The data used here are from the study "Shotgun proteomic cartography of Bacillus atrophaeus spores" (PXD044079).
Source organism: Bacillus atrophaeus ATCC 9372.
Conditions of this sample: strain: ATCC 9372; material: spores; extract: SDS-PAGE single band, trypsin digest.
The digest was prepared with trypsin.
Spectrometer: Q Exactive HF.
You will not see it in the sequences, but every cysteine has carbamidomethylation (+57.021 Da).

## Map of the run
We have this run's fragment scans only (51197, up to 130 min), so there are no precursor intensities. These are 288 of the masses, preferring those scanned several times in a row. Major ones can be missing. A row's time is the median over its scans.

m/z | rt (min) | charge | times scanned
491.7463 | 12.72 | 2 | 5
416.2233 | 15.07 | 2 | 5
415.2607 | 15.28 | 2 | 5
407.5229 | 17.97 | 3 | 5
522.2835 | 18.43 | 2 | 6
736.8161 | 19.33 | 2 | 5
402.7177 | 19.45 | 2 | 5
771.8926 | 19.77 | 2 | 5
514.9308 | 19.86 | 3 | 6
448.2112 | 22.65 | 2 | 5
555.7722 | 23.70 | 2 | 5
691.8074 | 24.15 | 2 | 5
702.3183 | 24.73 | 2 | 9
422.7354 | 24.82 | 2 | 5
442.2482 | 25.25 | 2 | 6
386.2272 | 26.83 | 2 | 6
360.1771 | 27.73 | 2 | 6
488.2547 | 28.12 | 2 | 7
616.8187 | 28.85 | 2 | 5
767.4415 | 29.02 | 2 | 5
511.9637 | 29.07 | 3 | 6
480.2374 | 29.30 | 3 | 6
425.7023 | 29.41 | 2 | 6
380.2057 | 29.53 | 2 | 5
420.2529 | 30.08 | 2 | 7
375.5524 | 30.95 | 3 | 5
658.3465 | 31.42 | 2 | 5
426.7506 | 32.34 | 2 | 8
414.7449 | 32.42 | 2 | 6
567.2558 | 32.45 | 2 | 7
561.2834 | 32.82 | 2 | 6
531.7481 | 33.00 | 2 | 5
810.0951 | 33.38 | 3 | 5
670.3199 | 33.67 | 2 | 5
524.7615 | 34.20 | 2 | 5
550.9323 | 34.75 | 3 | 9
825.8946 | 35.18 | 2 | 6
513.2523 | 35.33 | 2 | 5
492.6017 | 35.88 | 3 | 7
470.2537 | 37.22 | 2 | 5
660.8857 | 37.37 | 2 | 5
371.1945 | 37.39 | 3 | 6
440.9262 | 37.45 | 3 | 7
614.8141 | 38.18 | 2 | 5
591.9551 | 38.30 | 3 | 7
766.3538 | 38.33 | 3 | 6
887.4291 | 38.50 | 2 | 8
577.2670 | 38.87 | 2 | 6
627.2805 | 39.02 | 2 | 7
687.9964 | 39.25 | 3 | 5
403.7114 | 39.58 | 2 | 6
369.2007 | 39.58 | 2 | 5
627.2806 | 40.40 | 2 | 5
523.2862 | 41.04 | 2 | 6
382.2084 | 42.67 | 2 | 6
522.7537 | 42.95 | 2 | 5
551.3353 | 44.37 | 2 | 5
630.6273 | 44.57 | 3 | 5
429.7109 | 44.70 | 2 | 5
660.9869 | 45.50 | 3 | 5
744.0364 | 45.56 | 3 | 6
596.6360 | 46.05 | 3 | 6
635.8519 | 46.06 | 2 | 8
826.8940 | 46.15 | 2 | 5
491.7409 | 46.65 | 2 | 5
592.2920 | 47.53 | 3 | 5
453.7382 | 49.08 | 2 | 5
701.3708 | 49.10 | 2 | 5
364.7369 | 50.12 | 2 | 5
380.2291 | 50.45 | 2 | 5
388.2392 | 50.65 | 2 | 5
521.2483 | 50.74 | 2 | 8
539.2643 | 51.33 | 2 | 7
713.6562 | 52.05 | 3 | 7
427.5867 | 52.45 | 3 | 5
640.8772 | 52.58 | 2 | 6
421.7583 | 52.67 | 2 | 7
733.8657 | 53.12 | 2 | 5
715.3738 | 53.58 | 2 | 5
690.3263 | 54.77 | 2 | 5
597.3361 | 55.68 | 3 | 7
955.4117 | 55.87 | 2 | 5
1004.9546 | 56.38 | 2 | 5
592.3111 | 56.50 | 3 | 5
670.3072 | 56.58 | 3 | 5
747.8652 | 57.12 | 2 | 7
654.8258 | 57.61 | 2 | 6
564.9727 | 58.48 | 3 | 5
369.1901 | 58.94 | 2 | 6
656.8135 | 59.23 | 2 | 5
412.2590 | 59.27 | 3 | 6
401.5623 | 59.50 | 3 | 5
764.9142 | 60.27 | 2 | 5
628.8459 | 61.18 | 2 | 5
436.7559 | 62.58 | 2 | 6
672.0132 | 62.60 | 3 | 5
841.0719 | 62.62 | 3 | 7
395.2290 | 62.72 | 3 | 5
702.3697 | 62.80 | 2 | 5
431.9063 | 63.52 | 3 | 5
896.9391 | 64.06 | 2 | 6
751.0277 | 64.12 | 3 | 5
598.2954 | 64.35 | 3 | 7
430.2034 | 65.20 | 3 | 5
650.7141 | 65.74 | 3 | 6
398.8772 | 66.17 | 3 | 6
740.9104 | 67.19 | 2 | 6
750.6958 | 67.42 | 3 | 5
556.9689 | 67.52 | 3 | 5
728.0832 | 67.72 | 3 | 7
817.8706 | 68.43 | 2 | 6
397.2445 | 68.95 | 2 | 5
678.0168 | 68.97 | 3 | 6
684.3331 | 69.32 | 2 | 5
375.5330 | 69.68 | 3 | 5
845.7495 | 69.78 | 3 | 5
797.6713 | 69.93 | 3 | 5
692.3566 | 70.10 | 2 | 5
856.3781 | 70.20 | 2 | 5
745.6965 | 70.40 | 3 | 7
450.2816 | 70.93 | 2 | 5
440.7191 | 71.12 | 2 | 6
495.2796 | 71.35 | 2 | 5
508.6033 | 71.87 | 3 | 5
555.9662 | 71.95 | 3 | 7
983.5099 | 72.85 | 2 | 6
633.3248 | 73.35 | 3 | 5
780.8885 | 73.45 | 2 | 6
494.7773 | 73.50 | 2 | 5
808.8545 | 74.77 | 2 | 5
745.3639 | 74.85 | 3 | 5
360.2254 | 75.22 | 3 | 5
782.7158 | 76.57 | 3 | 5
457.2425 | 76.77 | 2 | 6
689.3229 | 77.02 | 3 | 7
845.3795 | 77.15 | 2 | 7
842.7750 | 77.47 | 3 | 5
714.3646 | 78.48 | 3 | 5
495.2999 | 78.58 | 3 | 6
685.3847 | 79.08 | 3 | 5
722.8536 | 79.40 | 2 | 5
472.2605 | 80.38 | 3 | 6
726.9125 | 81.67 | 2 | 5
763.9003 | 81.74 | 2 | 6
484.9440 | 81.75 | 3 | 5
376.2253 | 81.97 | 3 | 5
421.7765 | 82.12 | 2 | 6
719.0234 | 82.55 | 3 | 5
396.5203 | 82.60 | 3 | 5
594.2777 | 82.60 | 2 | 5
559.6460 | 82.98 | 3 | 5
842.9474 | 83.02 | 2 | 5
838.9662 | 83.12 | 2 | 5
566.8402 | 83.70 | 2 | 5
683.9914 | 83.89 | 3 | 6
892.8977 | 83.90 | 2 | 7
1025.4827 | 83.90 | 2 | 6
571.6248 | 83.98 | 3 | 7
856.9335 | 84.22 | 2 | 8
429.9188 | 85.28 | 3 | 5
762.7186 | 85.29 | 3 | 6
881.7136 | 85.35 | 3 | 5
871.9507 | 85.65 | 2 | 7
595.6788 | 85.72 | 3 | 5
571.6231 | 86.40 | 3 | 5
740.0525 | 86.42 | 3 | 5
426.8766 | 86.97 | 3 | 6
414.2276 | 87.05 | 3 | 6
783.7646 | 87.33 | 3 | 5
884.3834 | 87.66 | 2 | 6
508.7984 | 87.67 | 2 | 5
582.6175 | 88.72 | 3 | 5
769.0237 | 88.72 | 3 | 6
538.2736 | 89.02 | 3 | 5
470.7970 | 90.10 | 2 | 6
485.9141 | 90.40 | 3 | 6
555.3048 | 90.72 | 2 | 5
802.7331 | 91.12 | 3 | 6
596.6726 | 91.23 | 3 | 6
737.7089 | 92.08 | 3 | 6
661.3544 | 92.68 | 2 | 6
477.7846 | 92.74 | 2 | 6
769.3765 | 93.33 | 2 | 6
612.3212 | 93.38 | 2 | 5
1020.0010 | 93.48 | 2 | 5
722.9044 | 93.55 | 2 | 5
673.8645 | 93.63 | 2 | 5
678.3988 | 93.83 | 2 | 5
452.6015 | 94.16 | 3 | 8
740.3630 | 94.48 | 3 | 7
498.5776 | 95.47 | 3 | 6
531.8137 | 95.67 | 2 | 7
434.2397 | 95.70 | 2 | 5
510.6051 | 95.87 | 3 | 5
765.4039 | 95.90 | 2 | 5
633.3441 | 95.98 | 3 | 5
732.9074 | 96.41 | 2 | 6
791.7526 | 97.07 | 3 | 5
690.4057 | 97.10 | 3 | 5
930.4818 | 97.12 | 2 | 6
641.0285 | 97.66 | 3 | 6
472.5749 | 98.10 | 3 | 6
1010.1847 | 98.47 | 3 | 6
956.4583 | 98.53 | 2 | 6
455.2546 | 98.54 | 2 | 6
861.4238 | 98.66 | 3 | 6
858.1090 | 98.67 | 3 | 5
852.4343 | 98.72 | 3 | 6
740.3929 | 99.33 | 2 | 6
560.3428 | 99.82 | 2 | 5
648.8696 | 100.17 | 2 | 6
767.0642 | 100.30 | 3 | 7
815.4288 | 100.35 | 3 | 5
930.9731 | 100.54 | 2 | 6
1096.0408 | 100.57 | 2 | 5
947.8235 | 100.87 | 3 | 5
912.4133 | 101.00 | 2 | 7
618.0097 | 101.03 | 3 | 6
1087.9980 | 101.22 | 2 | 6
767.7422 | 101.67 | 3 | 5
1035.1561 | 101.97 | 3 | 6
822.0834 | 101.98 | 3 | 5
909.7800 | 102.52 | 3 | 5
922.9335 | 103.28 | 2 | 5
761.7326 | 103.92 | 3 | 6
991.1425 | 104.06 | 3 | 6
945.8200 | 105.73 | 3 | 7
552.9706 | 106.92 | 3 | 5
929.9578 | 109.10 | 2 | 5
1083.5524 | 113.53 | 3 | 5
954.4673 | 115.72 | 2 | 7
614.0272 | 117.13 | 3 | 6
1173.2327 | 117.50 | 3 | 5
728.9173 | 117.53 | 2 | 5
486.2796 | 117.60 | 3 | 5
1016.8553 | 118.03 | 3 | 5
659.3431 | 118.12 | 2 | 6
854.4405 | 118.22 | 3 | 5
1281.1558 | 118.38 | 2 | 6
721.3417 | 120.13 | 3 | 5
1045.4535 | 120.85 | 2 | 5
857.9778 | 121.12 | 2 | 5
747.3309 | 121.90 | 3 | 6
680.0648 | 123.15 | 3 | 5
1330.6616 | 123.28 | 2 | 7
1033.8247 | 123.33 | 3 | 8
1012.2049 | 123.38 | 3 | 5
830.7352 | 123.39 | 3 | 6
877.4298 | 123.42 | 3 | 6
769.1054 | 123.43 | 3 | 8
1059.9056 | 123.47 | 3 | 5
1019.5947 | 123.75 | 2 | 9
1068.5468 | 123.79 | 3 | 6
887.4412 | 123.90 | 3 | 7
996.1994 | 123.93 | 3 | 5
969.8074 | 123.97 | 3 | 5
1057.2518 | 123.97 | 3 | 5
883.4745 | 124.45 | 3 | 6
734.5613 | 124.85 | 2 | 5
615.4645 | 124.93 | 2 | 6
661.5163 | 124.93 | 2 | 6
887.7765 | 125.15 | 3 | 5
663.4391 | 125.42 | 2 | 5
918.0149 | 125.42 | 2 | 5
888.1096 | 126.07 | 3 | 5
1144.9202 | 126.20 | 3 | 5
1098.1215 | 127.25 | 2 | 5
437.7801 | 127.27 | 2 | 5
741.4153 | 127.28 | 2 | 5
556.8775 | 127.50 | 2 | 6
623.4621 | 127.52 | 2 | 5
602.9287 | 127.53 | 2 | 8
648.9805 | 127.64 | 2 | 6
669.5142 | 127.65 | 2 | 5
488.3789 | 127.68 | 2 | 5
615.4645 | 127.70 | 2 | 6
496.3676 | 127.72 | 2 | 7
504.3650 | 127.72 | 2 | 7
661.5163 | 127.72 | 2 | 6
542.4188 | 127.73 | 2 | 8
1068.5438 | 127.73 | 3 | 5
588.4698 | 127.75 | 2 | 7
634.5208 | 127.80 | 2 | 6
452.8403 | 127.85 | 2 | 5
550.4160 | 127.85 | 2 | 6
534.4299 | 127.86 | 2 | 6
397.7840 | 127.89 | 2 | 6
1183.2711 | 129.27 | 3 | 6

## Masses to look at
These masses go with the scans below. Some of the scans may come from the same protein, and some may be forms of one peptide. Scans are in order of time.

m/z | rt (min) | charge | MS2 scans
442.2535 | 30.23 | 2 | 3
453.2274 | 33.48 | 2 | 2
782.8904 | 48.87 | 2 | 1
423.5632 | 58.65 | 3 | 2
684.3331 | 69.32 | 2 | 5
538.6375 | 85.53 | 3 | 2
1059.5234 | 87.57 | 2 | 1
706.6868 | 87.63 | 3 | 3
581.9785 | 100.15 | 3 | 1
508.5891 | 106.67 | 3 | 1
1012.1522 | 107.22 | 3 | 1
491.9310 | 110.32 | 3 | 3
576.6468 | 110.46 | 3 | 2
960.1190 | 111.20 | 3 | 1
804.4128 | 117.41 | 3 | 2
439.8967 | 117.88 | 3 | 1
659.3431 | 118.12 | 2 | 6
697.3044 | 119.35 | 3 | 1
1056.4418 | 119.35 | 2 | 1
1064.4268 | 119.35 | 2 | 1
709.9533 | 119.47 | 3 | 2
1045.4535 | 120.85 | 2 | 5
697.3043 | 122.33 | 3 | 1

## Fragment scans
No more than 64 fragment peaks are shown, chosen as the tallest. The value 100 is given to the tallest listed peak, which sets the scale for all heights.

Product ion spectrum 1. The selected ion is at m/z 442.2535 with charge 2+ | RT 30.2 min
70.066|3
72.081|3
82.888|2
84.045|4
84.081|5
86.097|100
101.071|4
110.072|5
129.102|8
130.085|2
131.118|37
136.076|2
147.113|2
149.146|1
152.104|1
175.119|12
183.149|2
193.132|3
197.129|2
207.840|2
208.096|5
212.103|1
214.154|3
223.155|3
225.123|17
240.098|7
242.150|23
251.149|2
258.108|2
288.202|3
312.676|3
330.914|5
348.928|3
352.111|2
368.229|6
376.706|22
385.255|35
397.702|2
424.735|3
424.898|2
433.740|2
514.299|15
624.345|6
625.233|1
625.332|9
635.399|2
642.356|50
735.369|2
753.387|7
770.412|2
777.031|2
Plausible peptides:
- LQQEPLR [near certain, 99%]
From: Phytanoyl-CoA dioxygenase (BATR1942_20830, A0ABM5M4N1)
Fragment ions:
| m/z | ion |
|---|---|
| 175.119 | y1 |
| 288.202 | y2 |
| 385.255 | y3 |
| 514.299 | y4 |
| 642.356 | y5 |
| 770.412 | y6 |
| 242.150 | b2 |
| 368.229 | y3-NH3 |
| 624.345 | y5-H2O |
| 625.332 | y5-NH3 |
| 312.676 | y5-H2O 2+ |
| 753.387 | y6-NH3 |
| 376.706 | y6-H2O 2+ |
| 225.123 | b2-NH3 |
| 214.154 | a2 |
| 433.740 | parent-NH3 2+ |
| 240.098 | int QE-H2O |
| 258.108 | int QE |
| 70.066 | P immonium |
| 84.045 | E-H2O immonium |
| 86.097 | L/I immonium |
| 101.071 | Q immonium |

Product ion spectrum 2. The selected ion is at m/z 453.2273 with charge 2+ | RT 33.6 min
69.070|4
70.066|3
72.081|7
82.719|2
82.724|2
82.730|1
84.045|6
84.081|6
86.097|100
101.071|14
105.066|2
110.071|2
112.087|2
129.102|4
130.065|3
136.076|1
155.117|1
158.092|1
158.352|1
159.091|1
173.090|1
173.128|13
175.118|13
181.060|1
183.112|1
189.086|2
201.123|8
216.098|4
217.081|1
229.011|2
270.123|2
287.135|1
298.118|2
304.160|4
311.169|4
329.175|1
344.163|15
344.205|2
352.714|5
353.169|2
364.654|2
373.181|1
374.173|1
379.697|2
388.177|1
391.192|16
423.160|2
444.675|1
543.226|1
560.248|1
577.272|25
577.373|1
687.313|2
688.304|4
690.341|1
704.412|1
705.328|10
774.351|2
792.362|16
Plausible peptides:
- ISQWSER [near certain, 99%]
From: Phytanoyl-CoA dioxygenase (BATR1942_20830, A0ABM5M4N1)
Fragment ions:
| m/z | ion |
|---|---|
| 175.118 | y1 |
| 304.160 | y2 |
| 391.192 | y3 |
| 577.272 | y4 |
| 705.328 | y5 |
| 353.169 | y5 2+ |
| 792.362 | y6 |
| 201.123 | b2 |
| 158.092 | y1-NH3 |
| 287.135 | y2-NH3 |
| 373.181 | y3-H2O |
| 560.248 | y4-NH3 |
| 687.313 | y5-H2O |
| 688.304 | y5-NH3 |
| 344.163 | y5-H2O 2+ |
| 774.351 | y6-H2O |
| 183.112 | b2-H2O |
| 311.169 | b3-H2O |
| 173.128 | a2 |
| 189.086 | int SE-CO |
| 216.098 | int SQ |
| 217.081 | int SE |
| 84.045 | E-H2O immonium |
| 86.097 | L/I immonium |
| 101.071 | Q immonium |
| 112.087 | R-NH3 immonium |
| 159.091 | W immonium |

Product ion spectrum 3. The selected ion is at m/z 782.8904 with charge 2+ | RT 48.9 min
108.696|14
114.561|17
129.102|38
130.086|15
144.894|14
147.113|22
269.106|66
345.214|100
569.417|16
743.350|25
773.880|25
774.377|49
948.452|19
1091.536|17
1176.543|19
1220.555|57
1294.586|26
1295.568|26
Plausible peptides:
- NPYRPDTAGFTPTK [toss-up, 60%]
From: Phytanoyl-CoA dioxygenase (BATR1942_20830, A0ABM5M4N1), if the peptide is right
Fragment ions:
| m/z | ion |
|---|---|
| 147.113 | y1 |
| 345.214 | y3 |
| 743.350 | b6 |
| 1220.555 | b11 |
| 129.102 | y1-H2O |
| 130.086 | y1-NH3 |
| 773.880 | parent-H2O 2+ |
| 774.377 | parent-NH3 2+ |

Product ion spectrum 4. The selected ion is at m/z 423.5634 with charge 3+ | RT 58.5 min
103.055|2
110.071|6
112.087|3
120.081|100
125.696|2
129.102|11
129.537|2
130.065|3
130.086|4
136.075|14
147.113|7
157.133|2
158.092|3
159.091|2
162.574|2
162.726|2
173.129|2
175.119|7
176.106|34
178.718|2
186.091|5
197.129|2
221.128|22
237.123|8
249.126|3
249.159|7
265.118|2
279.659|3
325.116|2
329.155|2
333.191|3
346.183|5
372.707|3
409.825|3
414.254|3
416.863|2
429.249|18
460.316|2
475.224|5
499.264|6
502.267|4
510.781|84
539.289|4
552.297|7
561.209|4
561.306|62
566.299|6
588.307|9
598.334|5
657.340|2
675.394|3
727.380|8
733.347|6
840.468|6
Plausible peptides:
- FTYIRLENGR [near certain, 99%]
From: Transporter (BATR1942_10315, A0ABM5LYM9)
Fragment ions:
| m/z | ion |
|---|---|
| 175.119 | y1 |
| 346.183 | y3 |
| 475.224 | y4 |
| 588.307 | y5 |
| 372.707 | y6 2+ |
| 429.249 | y7 2+ |
| 510.781 | y8 2+ |
| 561.306 | y9 2+ |
| 249.126 | b2 |
| 158.092 | y1-NH3 |
| 329.155 | y3-NH3 |
| 727.380 | y6-NH3 |
| 840.468 | y7-NH3 |
| 502.267 | y8-NH3 2+ |
| 552.297 | y9-H2O 2+ |
| 221.128 | a2 |
| 237.123 | int TY-CO |
| 265.118 | int TY |
| 112.087 | R-NH3 immonium |
| 120.081 | F immonium |
| 136.075 | Y immonium |

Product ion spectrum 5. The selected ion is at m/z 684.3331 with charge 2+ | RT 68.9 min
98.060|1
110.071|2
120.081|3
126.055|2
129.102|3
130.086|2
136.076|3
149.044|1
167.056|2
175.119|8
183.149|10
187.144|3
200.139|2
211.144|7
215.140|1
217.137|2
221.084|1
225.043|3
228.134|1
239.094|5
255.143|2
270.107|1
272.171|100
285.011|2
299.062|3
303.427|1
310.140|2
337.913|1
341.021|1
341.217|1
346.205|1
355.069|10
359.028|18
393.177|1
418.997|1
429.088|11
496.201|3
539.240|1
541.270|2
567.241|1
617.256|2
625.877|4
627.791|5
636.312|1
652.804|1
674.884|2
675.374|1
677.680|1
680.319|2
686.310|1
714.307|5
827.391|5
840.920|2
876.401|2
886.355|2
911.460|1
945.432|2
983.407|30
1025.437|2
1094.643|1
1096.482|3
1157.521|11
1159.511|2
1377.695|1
Plausible peptides:
- IPPDGEAFPGDPR [near certain, 99%]
From: Phytanoyl-CoA dioxygenase (BATR1942_20830, A0ABM5M4N1)
Fragment ions:
| m/z | ion |
|---|---|
| 175.119 | y1 |
| 272.171 | y2 |
| 541.270 | y5 |
| 945.432 | y9 |
| 1157.521 | y11 |
| 627.791 | y12 2+ |
| 211.144 | b2 |
| 680.319 | b7 |
| 827.391 | b8 |
| 1096.482 | b11 |
| 255.143 | y2-NH3 |
| 183.149 | a2 |
| 270.107 | int PDG |
| 310.140 | int PPD |
| 496.201 | int PPDGE |
| 567.241 | int PPDGEA |
| 617.256 | int PDGEAF |
| 120.081 | F immonium |

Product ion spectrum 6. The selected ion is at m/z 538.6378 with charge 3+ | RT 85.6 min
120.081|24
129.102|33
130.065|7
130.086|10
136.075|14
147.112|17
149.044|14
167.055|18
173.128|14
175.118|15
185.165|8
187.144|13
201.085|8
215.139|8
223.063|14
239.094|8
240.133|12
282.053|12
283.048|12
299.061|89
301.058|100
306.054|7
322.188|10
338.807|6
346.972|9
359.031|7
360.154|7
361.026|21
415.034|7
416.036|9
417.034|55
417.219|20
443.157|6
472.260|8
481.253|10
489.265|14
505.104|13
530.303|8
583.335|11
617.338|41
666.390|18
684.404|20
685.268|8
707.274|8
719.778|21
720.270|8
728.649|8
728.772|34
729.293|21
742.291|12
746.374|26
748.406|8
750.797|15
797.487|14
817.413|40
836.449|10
Plausible peptides:
- KNNILTIAESLNQR [near certain, 99%]
From: Phytanoyl-CoA dioxygenase (BATR1942_20830, A0ABM5M4N1)
Fragment ions:
| m/z | ion |
|---|---|
| 175.118 | y1 |
| 417.219 | y3 |
| 530.303 | y4 |
| 617.338 | y5 |
| 746.374 | y6 |
| 817.413 | y7 |
| 684.404 | b6 |
| 797.487 | b7 |
| 666.390 | b6-H2O |

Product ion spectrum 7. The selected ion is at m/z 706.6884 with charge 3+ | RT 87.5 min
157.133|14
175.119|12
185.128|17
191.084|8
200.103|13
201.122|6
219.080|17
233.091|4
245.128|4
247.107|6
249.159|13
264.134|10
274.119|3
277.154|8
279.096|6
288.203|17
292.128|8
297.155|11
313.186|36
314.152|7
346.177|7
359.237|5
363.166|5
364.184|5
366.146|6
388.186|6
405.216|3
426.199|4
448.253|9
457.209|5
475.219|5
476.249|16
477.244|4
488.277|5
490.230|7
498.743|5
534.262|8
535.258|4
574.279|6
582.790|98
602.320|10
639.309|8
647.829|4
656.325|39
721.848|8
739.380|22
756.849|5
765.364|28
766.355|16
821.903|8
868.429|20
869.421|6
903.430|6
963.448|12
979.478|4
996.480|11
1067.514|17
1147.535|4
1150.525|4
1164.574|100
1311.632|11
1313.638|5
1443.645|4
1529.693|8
Plausible peptides:
- LAQYISMFPAQEHNEALR [near certain, 99%]
From: Phytanoyl-CoA dioxygenase (BATR1942_20830, A0ABM5M4N1)
Fragment ions:
| m/z | ion |
|---|---|
| 175.119 | y1 |
| 288.203 | y2 |
| 359.237 | y3 |
| 488.277 | y4 |
| 602.320 | y5 |
| 739.380 | y6 |
| 868.429 | y7 |
| 996.480 | y8 |
| 498.743 | y8 2+ |
| 1067.514 | y9 |
| 534.262 | y9 2+ |
| 1164.574 | y10 |
| 582.790 | y10 2+ |
| 1311.632 | y11 |
| 656.325 | y11 2+ |
| 721.848 | y12 2+ |
| 1529.693 | y13 |
| 765.364 | y13 2+ |
| 821.903 | y14 2+ |
| 903.430 | y15 2+ |
| 185.128 | b2 |
| 313.186 | b3 |
| 476.249 | b4 |
| 426.199 | y7-NH3 2+ |
| 490.230 | y8-NH3 2+ |
| 1147.535 | y10-NH3 |
| 574.279 | y10-NH3 2+ |
| 756.849 | y13-NH3 2+ |
| 963.448 | b17-H2O 2+ |
| 157.133 | a2 |
| 448.253 | a4 |
| 191.084 | int SM-CO |
| 200.103 | int AQ |
| 201.122 | int IS |
| 219.080 | int SM |
| 245.128 | int FP |
| 249.159 | int YI-CO |
| 264.134 | int QY-CO |
| 277.154 | int YI |
| 292.128 | int QY |
| 297.155 | int PAQ |
| 346.177 | int YIS-H2O |
| 363.166 | int AQY |
| 364.184 | int YIS |
| 366.146 | int SMF |

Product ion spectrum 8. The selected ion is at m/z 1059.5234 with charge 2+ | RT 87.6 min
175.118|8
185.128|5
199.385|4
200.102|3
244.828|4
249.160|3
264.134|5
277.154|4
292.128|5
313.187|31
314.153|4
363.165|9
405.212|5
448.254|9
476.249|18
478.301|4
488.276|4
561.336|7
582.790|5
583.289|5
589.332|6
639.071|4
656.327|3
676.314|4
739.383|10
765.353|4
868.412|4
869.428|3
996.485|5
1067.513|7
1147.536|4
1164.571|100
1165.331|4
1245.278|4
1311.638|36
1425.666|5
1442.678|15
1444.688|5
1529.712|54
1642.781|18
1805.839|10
The same neutral mass as scan 7, at another charge and at about the same time. Recurring here: scan 7's y8, y9, y10, y10 2+, y11, y11 2+, y13 and y13 2+.
Plausible peptides:
- LAQYISMFPAQEHNEALR [near certain, 99%]
From: Phytanoyl-CoA dioxygenase (BATR1942_20830, A0ABM5M4N1)
Fragment ions:
| m/z | ion |
|---|---|
| 175.118 | y1 |
| 488.276 | y4 |
| 739.383 | y6 |
| 868.412 | y7 |
| 996.485 | y8 |
| 1067.513 | y9 |
| 1164.571 | y10 |
| 582.790 | y10 2+ |
| 1311.638 | y11 |
| 656.327 | y11 2+ |
| 1442.678 | y12 |
| 1529.712 | y13 |
| 765.353 | y13 2+ |
| 1642.781 | y14 |
| 1805.839 | y15 |
| 185.128 | b2 |
| 313.187 | b3 |
| 476.249 | b4 |
| 589.332 | b5 |
| 1147.536 | y10-NH3 |
| 1425.666 | y12-NH3 |
| 448.254 | a4 |
| 561.336 | a5 |
| 200.102 | int AQ |
| 249.160 | int YI-CO |
| 264.134 | int QY-CO |
| 277.154 | int YI |
| 292.128 | int QY |
| 363.165 | int AQY |
| 405.212 | int QYI |
| 583.289 | y10 2+ iso1 |

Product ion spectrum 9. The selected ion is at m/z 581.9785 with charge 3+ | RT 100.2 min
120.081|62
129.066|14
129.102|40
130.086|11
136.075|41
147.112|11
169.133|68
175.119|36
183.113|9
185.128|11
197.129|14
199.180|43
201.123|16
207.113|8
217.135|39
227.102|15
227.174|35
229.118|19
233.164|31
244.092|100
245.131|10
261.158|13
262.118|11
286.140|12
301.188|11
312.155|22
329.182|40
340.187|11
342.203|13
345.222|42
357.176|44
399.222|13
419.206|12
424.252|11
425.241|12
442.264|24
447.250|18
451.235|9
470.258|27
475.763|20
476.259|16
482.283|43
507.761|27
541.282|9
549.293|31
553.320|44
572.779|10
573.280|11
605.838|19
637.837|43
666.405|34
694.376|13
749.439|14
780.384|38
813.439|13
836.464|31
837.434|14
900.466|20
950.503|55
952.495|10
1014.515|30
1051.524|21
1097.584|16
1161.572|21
Plausible peptides:
- AGDLLIFNSM[Oxidation]LAHGIR [near certain, 99%]
From: Phytanoyl-CoA dioxygenase (BATR1942_20830, A0ABM5M4N1)
Fragment ions:
| m/z | ion |
|---|---|
| 175.119 | y1 |
| 345.222 | y3 |
| 482.283 | y4 |
| 553.320 | y5 |
| 666.405 | y6 |
| 813.439 | y7 |
| 900.466 | y8 |
| 1014.515 | y9 |
| 507.761 | y9 2+ |
| 1161.572 | y10 |
| 637.837 | y11 2+ |
| 694.376 | y12 2+ |
| 129.066 | b2 |
| 244.092 | b3 |
| 357.176 | b4 |
| 470.258 | b5 |
| 749.439 | y7-CH4SO |
| 475.763 | y9-CH4SO 2+ |
| 1097.584 | y10-CH4SO |
| 572.779 | y10-NH3 2+ |
| 605.838 | y11-CH4SO 2+ |
| 329.182 | a4 |
| 442.264 | a5 |
| 286.140 | int GDL |
| 342.203 | int DLL |
| 399.222 | int GDLL |
| 120.081 | F immonium |
| 573.280 | y10-NH3 2+ iso1 |

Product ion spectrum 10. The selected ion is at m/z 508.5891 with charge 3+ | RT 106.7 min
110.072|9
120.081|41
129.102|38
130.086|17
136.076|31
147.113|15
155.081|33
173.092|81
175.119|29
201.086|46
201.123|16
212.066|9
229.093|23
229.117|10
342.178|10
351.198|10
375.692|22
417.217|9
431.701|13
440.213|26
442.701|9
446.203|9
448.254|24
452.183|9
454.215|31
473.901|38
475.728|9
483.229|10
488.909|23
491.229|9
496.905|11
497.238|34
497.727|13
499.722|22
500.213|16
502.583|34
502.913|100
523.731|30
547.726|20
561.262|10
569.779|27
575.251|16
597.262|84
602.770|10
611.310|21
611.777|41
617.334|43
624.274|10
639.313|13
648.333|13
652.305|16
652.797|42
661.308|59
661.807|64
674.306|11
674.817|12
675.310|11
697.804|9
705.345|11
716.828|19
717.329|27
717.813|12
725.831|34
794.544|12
Plausible peptides:
- NNILTIAESLNQR with a calcium ion in place of two protons (+37.947 Da) (unlocalised) [toss-up, 40%]
From: Phytanoyl-CoA dioxygenase (BATR1942_20830, A0ABM5M4N1), if the peptide is right
Fragment ions:
| m/z | ion |
|---|---|
| 175.119 | y1 |
| 417.217 | y3 |
| 617.334 | y5 |
| 648.333 | y11 2+ |
| 705.345 | y12 2+ |
| 229.093 | b2 |
| 342.178 | b3 |
| 475.728 | y8-H2O 2+ |
| 212.066 | b2-NH3 |
| 502.583 | parent-H2O 3+ |
| 502.913 | parent-NH3 3+ |

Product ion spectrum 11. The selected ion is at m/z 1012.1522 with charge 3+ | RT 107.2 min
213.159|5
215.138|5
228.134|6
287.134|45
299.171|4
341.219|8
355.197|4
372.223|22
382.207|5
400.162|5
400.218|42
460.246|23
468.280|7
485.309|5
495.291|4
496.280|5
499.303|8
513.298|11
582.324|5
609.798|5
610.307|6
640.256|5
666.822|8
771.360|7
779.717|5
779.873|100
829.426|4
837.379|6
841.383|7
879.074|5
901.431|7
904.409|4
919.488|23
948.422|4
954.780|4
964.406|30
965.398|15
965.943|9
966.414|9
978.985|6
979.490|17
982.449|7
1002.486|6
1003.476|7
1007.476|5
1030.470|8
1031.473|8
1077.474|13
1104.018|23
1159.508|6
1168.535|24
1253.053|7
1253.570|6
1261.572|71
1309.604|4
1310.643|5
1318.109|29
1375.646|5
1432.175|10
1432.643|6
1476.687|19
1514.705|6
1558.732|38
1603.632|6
Plausible peptides:
- TANLIWEFEEKDPENPSDWYAPARR [near certain, 99%]
From: Phytanoyl-CoA dioxygenase (BATR1942_20830, A0ABM5M4N1)
Fragment ions:
| m/z | ion |
|---|---|
| 499.303 | y4 |
| 919.488 | y7 |
| 460.246 | y7 2+ |
| 609.798 | y10 2+ |
| 666.822 | y11 2+ |
| 1558.732 | y13 |
| 779.873 | y13 2+ |
| 837.379 | y14 2+ |
| 901.431 | y15 2+ |
| 965.943 | y16 2+ |
| 1030.470 | y17 2+ |
| 1104.018 | y18 2+ |
| 1168.535 | y19 2+ |
| 1261.572 | y20 2+ |
| 1318.109 | y21 2+ |
| 954.780 | y23 3+ |
| 287.134 | b3 |
| 400.218 | b4 |
| 513.298 | b5 |
| 1476.687 | b12 |
| 771.360 | y13-NH3 2+ |
| 1159.508 | y19-H2O 2+ |
| 1253.053 | y20-NH3 2+ |
| 1309.604 | y21-NH3 2+ |
| 382.207 | b4-H2O |
| 495.291 | b5-H2O |
| 496.280 | b5-NH3 |
| 948.422 | b16-H2O 2+ |
| 372.223 | a4 |
| 485.309 | a5 |
| 228.134 | int NL |
| 299.171 | int ANL |
| 341.219 | int NLI |
| 640.256 | int PENPSD |

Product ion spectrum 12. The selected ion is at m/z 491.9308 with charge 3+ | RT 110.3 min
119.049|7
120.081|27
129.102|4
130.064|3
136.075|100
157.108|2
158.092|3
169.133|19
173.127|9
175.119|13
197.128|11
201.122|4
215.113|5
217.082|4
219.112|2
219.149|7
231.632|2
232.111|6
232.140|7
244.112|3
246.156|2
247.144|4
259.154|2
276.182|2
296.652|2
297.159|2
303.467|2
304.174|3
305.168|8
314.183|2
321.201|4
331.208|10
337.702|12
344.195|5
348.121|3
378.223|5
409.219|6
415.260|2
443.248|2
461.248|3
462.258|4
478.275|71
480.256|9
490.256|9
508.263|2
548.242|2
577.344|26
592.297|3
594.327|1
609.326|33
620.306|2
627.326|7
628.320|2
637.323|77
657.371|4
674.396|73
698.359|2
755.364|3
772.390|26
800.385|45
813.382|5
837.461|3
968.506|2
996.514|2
Plausible peptides:
- RFWFYPVFVGR [near certain, 99%]
From: Transporter (BATR1942_10315, A0ABM5LYM9)
Fragment ions:
| m/z | ion |
|---|---|
| 175.119 | y1 |
| 232.140 | y2 |
| 331.208 | y3 |
| 478.275 | y4 |
| 577.344 | y5 |
| 674.396 | y6 |
| 337.702 | y6 2+ |
| 837.461 | y7 |
| 304.174 | b2 |
| 490.256 | b3 |
| 637.323 | b4 |
| 800.385 | b5 |
| 996.514 | b7 |
| 157.108 | y1-H2O |
| 158.092 | y1-NH3 |
| 215.113 | y2-NH3 |
| 314.183 | y3-NH3 |
| 461.248 | y4-NH3 |
| 657.371 | y6-NH3 |
| 276.182 | a2 |
| 462.258 | a3 |
| 609.326 | a4 |
| 772.390 | a5 |
| 968.506 | a7 |
| 169.133 | int PV-CO |
| 197.128 | int PV |
| 219.149 | int VF-CO |
| 247.144 | int VF |
| 344.195 | int PVF |
| 120.081 | F immonium |
| 136.075 | Y immonium |
Likely co-fragmented peptide: TVSEMIDAFAYAR/3 at m/z 491.91, with b2 201.122, y2 246.156, y3 409.219, y4 480.256, y5 627.326, y6 698.359, y7 813.382

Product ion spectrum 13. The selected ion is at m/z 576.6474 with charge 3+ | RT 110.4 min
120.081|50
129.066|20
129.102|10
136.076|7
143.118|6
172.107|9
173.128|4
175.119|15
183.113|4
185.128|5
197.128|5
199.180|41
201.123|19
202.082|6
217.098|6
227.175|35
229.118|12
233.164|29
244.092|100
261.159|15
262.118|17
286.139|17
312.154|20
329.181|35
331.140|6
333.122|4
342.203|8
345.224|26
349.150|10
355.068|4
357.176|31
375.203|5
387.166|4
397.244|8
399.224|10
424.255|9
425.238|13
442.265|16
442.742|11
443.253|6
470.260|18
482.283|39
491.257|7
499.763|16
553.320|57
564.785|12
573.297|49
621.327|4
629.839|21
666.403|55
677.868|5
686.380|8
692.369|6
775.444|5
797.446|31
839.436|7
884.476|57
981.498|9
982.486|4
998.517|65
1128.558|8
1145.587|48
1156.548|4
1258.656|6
Against scan 9, the neutral mass is about 15.99 Da lighter. Recurring here: that scan's b3, b4, b5, y1, y3, y4, y5 and y6. Moved by the same mass, divided by the ion's charge: scan 9's y7 to 797.446, y8 to 884.476, y9 to 998.517, y9 2+ to 499.763, y10 to 1145.587.
Plausible peptides:
- AGDLLIFNSMLAHGIR [near certain, 99%]
From: Phytanoyl-CoA dioxygenase (BATR1942_20830, A0ABM5M4N1)
Fragment ions:
| m/z | ion |
|---|---|
| 175.119 | y1 |
| 345.224 | y3 |
| 482.283 | y4 |
| 553.320 | y5 |
| 666.403 | y6 |
| 797.446 | y7 |
| 399.224 | y7 2+ |
| 884.476 | y8 |
| 442.742 | y8 2+ |
| 998.517 | y9 |
| 499.763 | y9 2+ |
| 1145.587 | y10 |
| 573.297 | y10 2+ |
| 629.839 | y11 2+ |
| 686.380 | y12 2+ |
| 129.066 | b2 |
| 244.092 | b3 |
| 357.176 | b4 |
| 470.260 | b5 |
| 981.498 | y9-NH3 |
| 1128.558 | y10-NH3 |
| 564.785 | y10-NH3 2+ |
| 621.327 | y11-NH3 2+ |
| 677.868 | y12-NH3 2+ |
| 329.181 | a4 |
| 442.265 | a5 |
| 185.128 | int LA |
| 199.180 | int LL-CO |
| 201.123 | int DL-CO |
| 202.082 | int NS |
| 227.175 | int LL |
| 229.118 | int DL |
| 233.164 | int IF-CO |
| 261.159 | int IF |
| 262.118 | int FN |
| 286.139 | int GDL |
| 331.140 | int FNS-H2O |
| 333.122 | int NSM |
| 342.203 | int DLL |
| 349.150 | int FNS |
| 375.203 | int IFN |
| 120.081 | F immonium |

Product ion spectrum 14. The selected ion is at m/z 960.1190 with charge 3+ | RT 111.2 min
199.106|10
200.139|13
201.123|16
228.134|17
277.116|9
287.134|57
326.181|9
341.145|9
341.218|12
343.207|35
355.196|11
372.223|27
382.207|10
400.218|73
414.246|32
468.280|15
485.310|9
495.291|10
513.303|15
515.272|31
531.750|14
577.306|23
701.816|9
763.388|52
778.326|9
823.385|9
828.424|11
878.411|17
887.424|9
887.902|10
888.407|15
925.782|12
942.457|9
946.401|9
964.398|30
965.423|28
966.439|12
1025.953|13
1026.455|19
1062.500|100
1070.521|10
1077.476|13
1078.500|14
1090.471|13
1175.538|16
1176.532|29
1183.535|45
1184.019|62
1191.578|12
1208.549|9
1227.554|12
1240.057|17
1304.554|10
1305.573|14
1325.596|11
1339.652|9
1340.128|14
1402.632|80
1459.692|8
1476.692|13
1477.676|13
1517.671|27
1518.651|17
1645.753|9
Against scan 11, the neutral mass is about 156.10 Da lighter. Shared peaks include scan 11's b3, b4, b5 and b12. Shifted by that mass, divided by the ion's charge: scan 11's y4 to 343.207 (y3 here), y7 to 763.388 (y6 here), y10 2+ to 531.750 (y9 2+ here), y13 to 1402.632 (y12 here), y13 2+ to 701.816 (y12 2+ here).
Plausible peptides:
- TANLIWEFEEKDPENPSDWYAPAR [near certain, 99%]
From: Phytanoyl-CoA dioxygenase (BATR1942_20830, A0ABM5M4N1)
Fragment ions:
| m/z | ion |
|---|---|
| 343.207 | y3 |
| 414.246 | y4 |
| 577.306 | y5 |
| 763.388 | y6 |
| 878.411 | y7 |
| 1062.500 | y9 |
| 531.750 | y9 2+ |
| 1176.532 | y10 |
| 1305.573 | y11 |
| 1402.632 | y12 |
| 701.816 | y12 2+ |
| 1517.671 | y13 |
| 1645.753 | y14 |
| 823.385 | y14 2+ |
| 887.902 | y15 2+ |
| 1025.953 | y17 2+ |
| 1090.471 | y18 2+ |
| 1183.535 | y19 2+ |
| 1240.057 | y20 2+ |
| 287.134 | b3 |
| 400.218 | b4 |
| 513.303 | b5 |
| 828.424 | b7 |
| 1476.692 | b12 |
| 326.181 | y3-NH3 |
| 382.207 | b4-H2O |
| 495.291 | b5-H2O |
| 1459.692 | b12-NH3 |
| 372.223 | a4 |
| 485.310 | a5 |
| 200.139 | int NL-CO |
| 228.134 | int NL |
| 277.116 | int EF |
| 341.145 | int PEN |
| 341.218 | int NLI |
| 888.407 | y15 2+ iso1 |
| 1026.455 | y17 2+ iso1 |

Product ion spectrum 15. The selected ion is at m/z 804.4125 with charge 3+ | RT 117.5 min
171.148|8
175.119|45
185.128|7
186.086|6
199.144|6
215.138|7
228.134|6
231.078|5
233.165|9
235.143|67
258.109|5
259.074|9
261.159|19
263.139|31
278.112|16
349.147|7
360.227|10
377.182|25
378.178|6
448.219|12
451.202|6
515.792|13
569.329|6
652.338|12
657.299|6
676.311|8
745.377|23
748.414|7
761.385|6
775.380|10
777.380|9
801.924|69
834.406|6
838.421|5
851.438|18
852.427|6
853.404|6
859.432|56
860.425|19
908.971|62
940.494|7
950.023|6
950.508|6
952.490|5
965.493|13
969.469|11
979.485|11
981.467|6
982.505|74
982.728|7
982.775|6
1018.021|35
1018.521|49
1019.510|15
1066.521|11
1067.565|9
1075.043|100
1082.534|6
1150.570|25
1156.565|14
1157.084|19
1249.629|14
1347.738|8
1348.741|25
Plausible peptides:
- VYNAFVDIWGTDRLWATIDR [near certain, 99%]
From: Phytanoyl-CoA dioxygenase (BATR1942_20830, A0ABM5M4N1)
Fragment ions:
| m/z | ion |
|---|---|
| 175.119 | y1 |
| 761.385 | y6 |
| 515.792 | y8 2+ |
| 652.338 | y11 2+ |
| 745.377 | y12 2+ |
| 801.924 | y13 2+ |
| 859.432 | y14 2+ |
| 908.971 | y15 2+ |
| 982.505 | y16 2+ |
| 1018.021 | y17 2+ |
| 1075.043 | y18 2+ |
| 1156.565 | y19 2+ |
| 263.139 | b2 |
| 377.182 | b3 |
| 448.219 | b4 |
| 1066.521 | y18-NH3 2+ |
| 235.143 | a2 |
| 186.086 | int NA |
| 215.138 | int TI |
| 278.112 | int YN |
| 1018.521 | y17 2+ iso1 |

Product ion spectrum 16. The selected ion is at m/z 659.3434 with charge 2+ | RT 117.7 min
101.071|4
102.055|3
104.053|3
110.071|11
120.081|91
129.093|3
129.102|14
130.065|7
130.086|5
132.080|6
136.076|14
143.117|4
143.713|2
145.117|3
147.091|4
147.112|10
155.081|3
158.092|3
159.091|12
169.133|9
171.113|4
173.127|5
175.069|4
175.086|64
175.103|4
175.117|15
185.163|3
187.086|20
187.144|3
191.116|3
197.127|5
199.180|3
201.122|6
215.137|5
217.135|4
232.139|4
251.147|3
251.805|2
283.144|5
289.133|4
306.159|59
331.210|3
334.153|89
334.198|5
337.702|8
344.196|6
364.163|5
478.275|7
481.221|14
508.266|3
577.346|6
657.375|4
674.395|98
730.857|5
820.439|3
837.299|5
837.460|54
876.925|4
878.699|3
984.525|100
Compared with scan 12, the neutral mass is about 156.10 Da lighter. Recurring here: scan 12's y1, y2, y3, y4, y5, y6, y6 2+ and y7. Moved by the same mass: scan 12's b3 to 334.153 (b2 here), b4 to 481.221 (b3 here).
Plausible peptides:
- FWFYPVFVGR [near certain, 99%]
From: Transporter (BATR1942_10315, A0ABM5LYM9)
Fragment ions:
| m/z | ion |
|---|---|
| 175.117 | y1 |
| 232.139 | y2 |
| 331.210 | y3 |
| 478.275 | y4 |
| 577.346 | y5 |
| 674.395 | y6 |
| 337.702 | y6 2+ |
| 837.460 | y7 |
| 984.525 | y8 |
| 334.153 | b2 |
| 481.221 | b3 |
| 158.092 | y1-NH3 |
| 657.375 | y6-NH3 |
| 820.439 | y7-NH3 |
| 306.159 | a2 |
| 169.133 | int PV-CO |
| 197.127 | int PV |
| 344.196 | int PVF |
| 120.081 | F immonium |
| 136.076 | Y immonium |
| 159.091 | W immonium |

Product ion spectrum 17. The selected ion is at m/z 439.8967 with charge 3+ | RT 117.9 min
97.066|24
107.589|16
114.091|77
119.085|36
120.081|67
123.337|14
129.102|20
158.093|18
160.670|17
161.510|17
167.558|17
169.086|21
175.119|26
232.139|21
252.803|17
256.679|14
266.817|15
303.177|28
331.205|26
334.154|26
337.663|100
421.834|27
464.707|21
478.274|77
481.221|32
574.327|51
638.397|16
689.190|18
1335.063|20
The same neutral mass as scan 16, in a different charge state and at about the same time. Recurring here: that scan's b2, b3, y1, y2, y3 and y4.
Plausible peptides:
- FWFYPVFVGR [near certain, 99%]
From: Transporter (BATR1942_10315, A0ABM5LYM9)
Fragment ions:
| m/z | ion |
|---|---|
| 175.119 | y1 |
| 232.139 | y2 |
| 331.205 | y3 |
| 478.274 | y4 |
| 334.154 | b2 |
| 481.221 | b3 |
| 158.093 | y1-NH3 |
| 120.081 | F immonium |

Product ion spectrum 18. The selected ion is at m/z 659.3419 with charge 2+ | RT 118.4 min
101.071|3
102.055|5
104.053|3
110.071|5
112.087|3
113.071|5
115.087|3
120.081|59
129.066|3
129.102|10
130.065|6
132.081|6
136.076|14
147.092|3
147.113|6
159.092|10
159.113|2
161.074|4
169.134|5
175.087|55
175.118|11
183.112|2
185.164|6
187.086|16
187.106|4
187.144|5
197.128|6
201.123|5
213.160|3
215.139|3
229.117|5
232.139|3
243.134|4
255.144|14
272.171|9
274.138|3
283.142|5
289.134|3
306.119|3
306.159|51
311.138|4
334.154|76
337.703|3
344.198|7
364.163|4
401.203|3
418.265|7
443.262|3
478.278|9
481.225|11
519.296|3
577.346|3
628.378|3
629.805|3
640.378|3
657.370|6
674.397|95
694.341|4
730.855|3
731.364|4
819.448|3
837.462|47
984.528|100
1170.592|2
Same neutral mass as scan 17, at another charge. The peaks in common include that scan's b2, b3, y1, y2 and y4.
Plausible peptides:
- FWFYPVFVGR [near certain, 99%]
From: Transporter (BATR1942_10315, A0ABM5LYM9)
Fragment ions:
| m/z | ion |
|---|---|
| 175.118 | y1 |
| 232.139 | y2 |
| 478.278 | y4 |
| 577.346 | y5 |
| 674.397 | y6 |
| 337.703 | y6 2+ |
| 837.462 | y7 |
| 984.528 | y8 |
| 1170.592 | y9 |
| 334.154 | b2 |
| 481.225 | b3 |
| 657.370 | y6-NH3 |
| 306.159 | a2 |
| 169.134 | int PV-CO |
| 197.128 | int PV |
| 283.142 | int FY-CO |
| 311.138 | int FY |
| 344.198 | int PVF |
| 443.262 | int PVFV |
| 112.087 | R-NH3 immonium |
| 120.081 | F immonium |
| 136.076 | Y immonium |
| 159.092 | W immonium |

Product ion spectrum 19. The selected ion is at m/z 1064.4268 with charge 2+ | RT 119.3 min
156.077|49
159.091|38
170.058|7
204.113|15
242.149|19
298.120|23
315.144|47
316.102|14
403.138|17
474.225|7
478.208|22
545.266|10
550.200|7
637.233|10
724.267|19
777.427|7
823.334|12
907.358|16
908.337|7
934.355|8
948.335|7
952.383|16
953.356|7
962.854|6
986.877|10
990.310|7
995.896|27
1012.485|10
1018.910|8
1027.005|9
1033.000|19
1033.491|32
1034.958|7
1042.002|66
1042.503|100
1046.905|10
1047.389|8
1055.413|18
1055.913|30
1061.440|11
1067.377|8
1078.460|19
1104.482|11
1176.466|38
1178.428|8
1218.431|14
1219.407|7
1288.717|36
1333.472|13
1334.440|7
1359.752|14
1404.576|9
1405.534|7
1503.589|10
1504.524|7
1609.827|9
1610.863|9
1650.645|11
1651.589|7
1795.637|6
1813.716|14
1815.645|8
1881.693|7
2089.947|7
Plausible peptides:
- WQYFGIDLDEVSSFSCH + a calcium ion in place of two protons (+37.947 Da) (site open) [very likely, 90%]
From: Transporter (BATR1942_10315, A0ABM5LYM9)
Fragment ions:
| m/z | ion |
|---|---|
| 156.077 | y1 |
| 316.102 | y2 |
| 403.138 | y3 |
| 550.200 | y4 |
| 637.233 | y5 |
| 724.267 | y6 |
| 823.334 | y7 |
| 952.383 | y8 |
| 1218.431 | y10 |
| 1333.472 | y11 |
| 1503.589 | y13 |
| 1650.645 | y14 |
| 1813.716 | y15 |
| 907.358 | y15 2+ |
| 315.144 | b2 |
| 478.208 | b3 |
| 1176.466 | b9 |
| 1404.576 | b11 |
| 934.355 | y8-H2O |
| 962.854 | y16-NH3 2+ |
| 298.120 | b2-NH3 |
| 1055.413 | parent-H2O 2+ |
| 1055.913 | parent-NH3 2+ |
| 159.091 | W immonium |

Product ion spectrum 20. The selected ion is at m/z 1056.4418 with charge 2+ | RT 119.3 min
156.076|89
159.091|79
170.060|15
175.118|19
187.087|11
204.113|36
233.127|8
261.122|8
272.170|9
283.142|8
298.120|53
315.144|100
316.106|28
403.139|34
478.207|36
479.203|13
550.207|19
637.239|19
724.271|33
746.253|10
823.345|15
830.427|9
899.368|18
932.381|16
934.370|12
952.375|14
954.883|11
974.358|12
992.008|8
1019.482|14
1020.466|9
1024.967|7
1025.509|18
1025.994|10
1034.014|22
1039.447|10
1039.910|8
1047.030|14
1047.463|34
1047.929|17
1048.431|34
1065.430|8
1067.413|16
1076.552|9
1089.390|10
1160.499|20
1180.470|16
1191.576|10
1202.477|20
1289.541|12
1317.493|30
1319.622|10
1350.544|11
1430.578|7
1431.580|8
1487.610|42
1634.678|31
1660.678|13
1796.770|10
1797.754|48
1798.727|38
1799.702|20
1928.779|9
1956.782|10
Against scan 19, this peptide measures about 15.97 Da lighter. Shared peaks include that scan's y1, y2, y3, y4, y5, y6, y7 and y8. Shifted by that mass: scan 19's b9 to 1160.499, y10 to 1202.477, y11 to 1317.493, y13 to 1487.610, y14 to 1634.678.
Plausible peptides:
- WQYFGIDLDEVSSFSCH and a sodium ion in place of a proton (+21.982 Da), position not fixed by the fragments [very likely, 90%]
From: Transporter (BATR1942_10315, A0ABM5LYM9)
Fragment ions:
| m/z | ion |
|---|---|
| 156.076 | y1 |
| 316.106 | y2 |
| 403.139 | y3 |
| 550.207 | y4 |
| 637.239 | y5 |
| 724.271 | y6 |
| 823.345 | y7 |
| 952.375 | y8 |
| 1089.390 | y9 |
| 1202.477 | y10 |
| 1317.493 | y11 |
| 1430.578 | y12 |
| 1487.610 | y13 |
| 1634.678 | y14 |
| 1797.754 | y15 |
| 899.368 | y15 2+ |
| 315.144 | b2 |
| 478.207 | b3 |
| 1160.499 | b9 |
| 1289.541 | b10 |
| 1796.770 | b15 |
| 1956.782 | b16 |
| 934.370 | y8-H2O |
| 954.883 | y16-NH3 2+ |
| 298.120 | b2-NH3 |
| 1047.929 | parent-NH3 2+ |
| 159.091 | W immonium |
| 1048.431 | parent-NH3 2+ iso1 |
| 1431.580 | y12 iso1 |

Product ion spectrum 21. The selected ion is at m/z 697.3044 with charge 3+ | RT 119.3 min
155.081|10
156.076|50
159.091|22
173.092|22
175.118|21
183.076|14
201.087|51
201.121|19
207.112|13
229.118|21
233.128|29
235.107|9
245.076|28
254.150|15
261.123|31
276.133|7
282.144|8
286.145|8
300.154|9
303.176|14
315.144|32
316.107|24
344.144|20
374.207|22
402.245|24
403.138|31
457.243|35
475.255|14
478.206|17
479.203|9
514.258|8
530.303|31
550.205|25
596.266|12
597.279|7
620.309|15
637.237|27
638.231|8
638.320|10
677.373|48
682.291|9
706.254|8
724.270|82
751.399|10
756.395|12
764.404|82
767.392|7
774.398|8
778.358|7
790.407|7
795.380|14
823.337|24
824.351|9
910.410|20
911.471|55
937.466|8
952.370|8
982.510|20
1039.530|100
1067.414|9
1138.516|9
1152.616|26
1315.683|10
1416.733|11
Compared with scan 20, this peptide measures about 21.98 Da lighter. The peaks in common include that scan's b3, y1, y2, y3, y4, y5, y6 and y7. Moved by the same mass: that scan's b9 to 1138.516, y9 to 1067.414.
Plausible peptides:
- WQYFGIDLDEVSSFSCH [near certain, 99%]
From: Transporter (BATR1942_10315, A0ABM5LYM9)
Fragment ions:
| m/z | ion |
|---|---|
| 156.076 | y1 |
| 316.107 | y2 |
| 403.138 | y3 |
| 550.205 | y4 |
| 637.237 | y5 |
| 724.270 | y6 |
| 823.337 | y7 |
| 1067.414 | y9 |
| 315.144 | b2 |
| 478.206 | b3 |
| 682.291 | b5 |
| 795.380 | b6 |
| 910.410 | b7 |
| 1138.516 | b9 |
| 706.254 | y6-H2O |
| 778.358 | b6-NH3 |
| 344.144 | int DLD |
| 159.091 | W immonium |
Likely co-fragmented peptide: EAVPYLTYLGAFSFQVQR/3 at m/z 697.03, with y1 175.118, b2 201.087, b3 300.154, y2 303.176, y3 402.245, y4 530.303, y5 677.373, y6 764.404, b7 774.398, y7 911.471, b8 937.466, y8 982.510, y9 1039.530, y10 1152.616, y11 1315.683

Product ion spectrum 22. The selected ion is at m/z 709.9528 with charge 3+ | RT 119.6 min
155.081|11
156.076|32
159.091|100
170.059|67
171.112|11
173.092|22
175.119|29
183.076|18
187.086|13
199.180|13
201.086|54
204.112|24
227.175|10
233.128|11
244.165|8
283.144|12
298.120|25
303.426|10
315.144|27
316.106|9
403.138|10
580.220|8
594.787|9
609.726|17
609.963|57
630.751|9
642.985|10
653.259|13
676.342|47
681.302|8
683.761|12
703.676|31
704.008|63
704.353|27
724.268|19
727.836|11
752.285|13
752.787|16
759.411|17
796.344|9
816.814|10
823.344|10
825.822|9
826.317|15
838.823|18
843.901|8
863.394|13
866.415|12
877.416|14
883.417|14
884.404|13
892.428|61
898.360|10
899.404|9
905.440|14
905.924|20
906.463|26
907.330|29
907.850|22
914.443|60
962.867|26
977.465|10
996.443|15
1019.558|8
The same neutral mass as scan 19, at another charge and at about the same time. The peaks in common include that scan's b2, y1, y2, y3, y6 and y7.
Plausible peptides:
- WQYFGIDLDEVSSFSCH, carrying a calcium ion in place of two protons (+37.947 Da) at an undetermined site [very likely, 90%]
From: Transporter (BATR1942_10315, A0ABM5LYM9)
Fragment ions:
| m/z | ion |
|---|---|
| 156.076 | y1 |
| 316.106 | y2 |
| 403.138 | y3 |
| 724.268 | y6 |
| 823.344 | y7 |
| 609.726 | y10 2+ |
| 752.285 | y13 2+ |
| 825.822 | y14 2+ |
| 315.144 | b2 |
| 816.814 | y14-H2O 2+ |
| 962.867 | y16-NH3 2+ |
| 298.120 | b2-NH3 |
| 159.091 | W immonium |
| 752.787 | y13 2+ iso1 |
| 826.317 | y14 2+ iso1 |

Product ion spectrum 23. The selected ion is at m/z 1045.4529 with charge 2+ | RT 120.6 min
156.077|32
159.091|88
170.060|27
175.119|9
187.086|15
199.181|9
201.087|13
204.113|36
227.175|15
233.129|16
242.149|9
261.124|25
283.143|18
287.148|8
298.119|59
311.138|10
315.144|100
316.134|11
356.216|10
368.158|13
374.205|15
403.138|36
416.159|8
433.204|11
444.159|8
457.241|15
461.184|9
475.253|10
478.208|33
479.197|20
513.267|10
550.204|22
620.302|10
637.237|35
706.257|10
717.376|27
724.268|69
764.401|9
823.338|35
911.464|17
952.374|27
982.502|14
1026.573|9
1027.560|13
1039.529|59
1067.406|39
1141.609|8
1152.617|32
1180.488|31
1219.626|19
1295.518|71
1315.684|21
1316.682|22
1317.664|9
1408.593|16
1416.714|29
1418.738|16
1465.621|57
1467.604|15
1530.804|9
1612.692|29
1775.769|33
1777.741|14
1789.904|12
The same neutral mass as scan 21, at another charge. Shared peaks include that scan's b3, y1, y3, y4, y5, y6, y7 and y9.
Plausible peptides:
- WQYFGIDLDEVSSFSCH [near certain, 99%]
From: Transporter (BATR1942_10315, A0ABM5LYM9)
Fragment ions:
| m/z | ion |
|---|---|
| 156.077 | y1 |
| 403.138 | y3 |
| 550.204 | y4 |
| 637.237 | y5 |
| 724.268 | y6 |
| 823.338 | y7 |
| 952.374 | y8 |
| 1067.406 | y9 |
| 1180.488 | y10 |
| 1295.518 | y11 |
| 1408.593 | y12 |
| 1465.621 | y13 |
| 1612.692 | y14 |
| 1775.769 | y15 |
| 315.144 | b2 |
| 478.208 | b3 |
| 706.257 | y6-H2O |
| 298.119 | b2-NH3 |
| 461.184 | b3-NH3 |
| 287.148 | a2 |
| 283.143 | int YF-CO |
| 311.138 | int YF |
| 368.158 | int YFG |
| 433.204 | int FGID |
| 159.091 | W immonium |
Likely co-fragmented peptide: VAAEAAVTGDYQTALLAMTINPLVPSDTVAK/3 at m/z 1044.22, with b3 242.149, b6 513.267, y7 717.376, y10 1026.573

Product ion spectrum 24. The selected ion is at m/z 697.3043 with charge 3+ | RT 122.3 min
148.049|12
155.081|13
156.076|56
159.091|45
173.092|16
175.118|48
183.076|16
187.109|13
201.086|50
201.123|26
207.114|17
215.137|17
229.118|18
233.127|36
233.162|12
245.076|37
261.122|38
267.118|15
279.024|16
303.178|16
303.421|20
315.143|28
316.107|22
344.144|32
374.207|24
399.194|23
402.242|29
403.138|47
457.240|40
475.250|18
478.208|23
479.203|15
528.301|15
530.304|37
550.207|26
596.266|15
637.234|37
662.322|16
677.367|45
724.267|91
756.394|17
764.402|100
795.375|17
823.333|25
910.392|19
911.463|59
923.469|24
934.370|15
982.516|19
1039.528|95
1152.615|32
Same neutral mass as scan 23, in a different charge state, but 2 min later. The peaks in common include that scan's b2, b3, y1, y3, y4, y5, y6 and y7.
Plausible peptides:
- WQYFGIDLDEVSSFSCH [near certain, 99%]
From: Transporter (BATR1942_10315, A0ABM5LYM9)
Fragment ions:
| m/z | ion |
|---|---|
| 156.076 | y1 |
| 316.107 | y2 |
| 403.138 | y3 |
| 550.207 | y4 |
| 637.234 | y5 |
| 724.267 | y6 |
| 823.333 | y7 |
| 315.143 | b2 |
| 478.208 | b3 |
| 795.375 | b6 |
| 910.392 | b7 |
| 934.370 | y8-H2O |
| 344.144 | int DLD |
| 159.091 | W immonium |
Likely co-fragmented peptide: EAVPYLTYLGAFSFQVQR/3 at m/z 697.03, with y1 175.118, b2 201.086, y2 303.178, y3 402.242, y4 530.304, y5 677.367, y6 764.402, y7 911.463, y9 1039.528, y10 1152.615

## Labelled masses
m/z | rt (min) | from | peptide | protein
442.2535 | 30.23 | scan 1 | LQQEPLR | Phytanoyl-CoA dioxygenase (A0ABM5M4N1)
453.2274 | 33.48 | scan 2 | ISQWSER | Phytanoyl-CoA dioxygenase (A0ABM5M4N1)
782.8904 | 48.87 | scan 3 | NPYRPDTAGFTPTK (uncertain) | Phytanoyl-CoA dioxygenase (A0ABM5M4N1), if the peptide is right
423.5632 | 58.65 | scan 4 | FTYIRLENGR | Transporter (A0ABM5LYM9)
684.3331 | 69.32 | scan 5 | IPPDGEAFPGDPR | Phytanoyl-CoA dioxygenase (A0ABM5M4N1)
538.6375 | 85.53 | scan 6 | KNNILTIAESLNQR | Phytanoyl-CoA dioxygenase (A0ABM5M4N1)
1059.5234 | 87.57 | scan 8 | LAQYISMFPAQEHNEALR | Phytanoyl-CoA dioxygenase (A0ABM5M4N1)
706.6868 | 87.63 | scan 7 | LAQYISMFPAQEHNEALR | Phytanoyl-CoA dioxygenase (A0ABM5M4N1)
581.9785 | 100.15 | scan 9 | AGDLLIFNSM[Oxidation]LAHGIR | Phytanoyl-CoA dioxygenase (A0ABM5M4N1)
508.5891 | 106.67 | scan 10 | NNILTIAESLNQR + a calcium ion in place of two protons (+37.947 Da) (site open) (only a guess) | Phytanoyl-CoA dioxygenase (A0ABM5M4N1), if the peptide is right
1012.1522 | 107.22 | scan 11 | TANLIWEFEEKDPENPSDWYAPARR | Phytanoyl-CoA dioxygenase (A0ABM5M4N1)
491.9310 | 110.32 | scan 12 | RFWFYPVFVGR | Transporter (A0ABM5LYM9)
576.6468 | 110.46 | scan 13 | AGDLLIFNSMLAHGIR | Phytanoyl-CoA dioxygenase (A0ABM5M4N1)
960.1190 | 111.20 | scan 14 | TANLIWEFEEKDPENPSDWYAPAR | Phytanoyl-CoA dioxygenase (A0ABM5M4N1)
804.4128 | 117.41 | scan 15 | VYNAFVDIWGTDRLWATIDR | Phytanoyl-CoA dioxygenase (A0ABM5M4N1)
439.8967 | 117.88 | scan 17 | FWFYPVFVGR | Transporter (A0ABM5LYM9)
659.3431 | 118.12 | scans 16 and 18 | FWFYPVFVGR | Transporter (A0ABM5LYM9)
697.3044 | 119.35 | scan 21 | WQYFGIDLDEVSSFSCH | Transporter (A0ABM5LYM9)
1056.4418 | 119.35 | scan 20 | WQYFGIDLDEVSSFSCH, carrying a sodium ion in place of a proton (+21.982 Da) at an undetermined site | Transporter (A0ABM5LYM9)
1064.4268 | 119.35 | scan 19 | WQYFGIDLDEVSSFSCH + a calcium ion in place of two protons (+37.947 Da) (site open) | Transporter (A0ABM5LYM9)
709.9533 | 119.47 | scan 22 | WQYFGIDLDEVSSFSCH plus a calcium ion in place of two protons (+37.947 Da), site not determined | Transporter (A0ABM5LYM9)
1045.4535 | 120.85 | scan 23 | WQYFGIDLDEVSSFSCH | Transporter (A0ABM5LYM9)
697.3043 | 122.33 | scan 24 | WQYFGIDLDEVSSFSCH | Transporter (A0ABM5LYM9)

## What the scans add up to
- Scans 1, 2, 5, 6, 7, 8, 9, 11, 13, 14 and 15: 9 peptides of Phytanoyl-CoA dioxygenase (BATR1942_20830, A0ABM5M4N1). These scans cover residues 4-24, 54-78, 108-127, 215-230, 239-256 and 260-279 of its 304 residues. Scans 3 and 10 may belong here too.
- Scans 4, 12, 16, 17, 18, 19, 20, 21, 22, 23 and 24: 4 peptides of Transporter (BATR1942_10315, A0ABM5LYM9). These scans cover residues 74-94 and 109-125 of its 125 residues.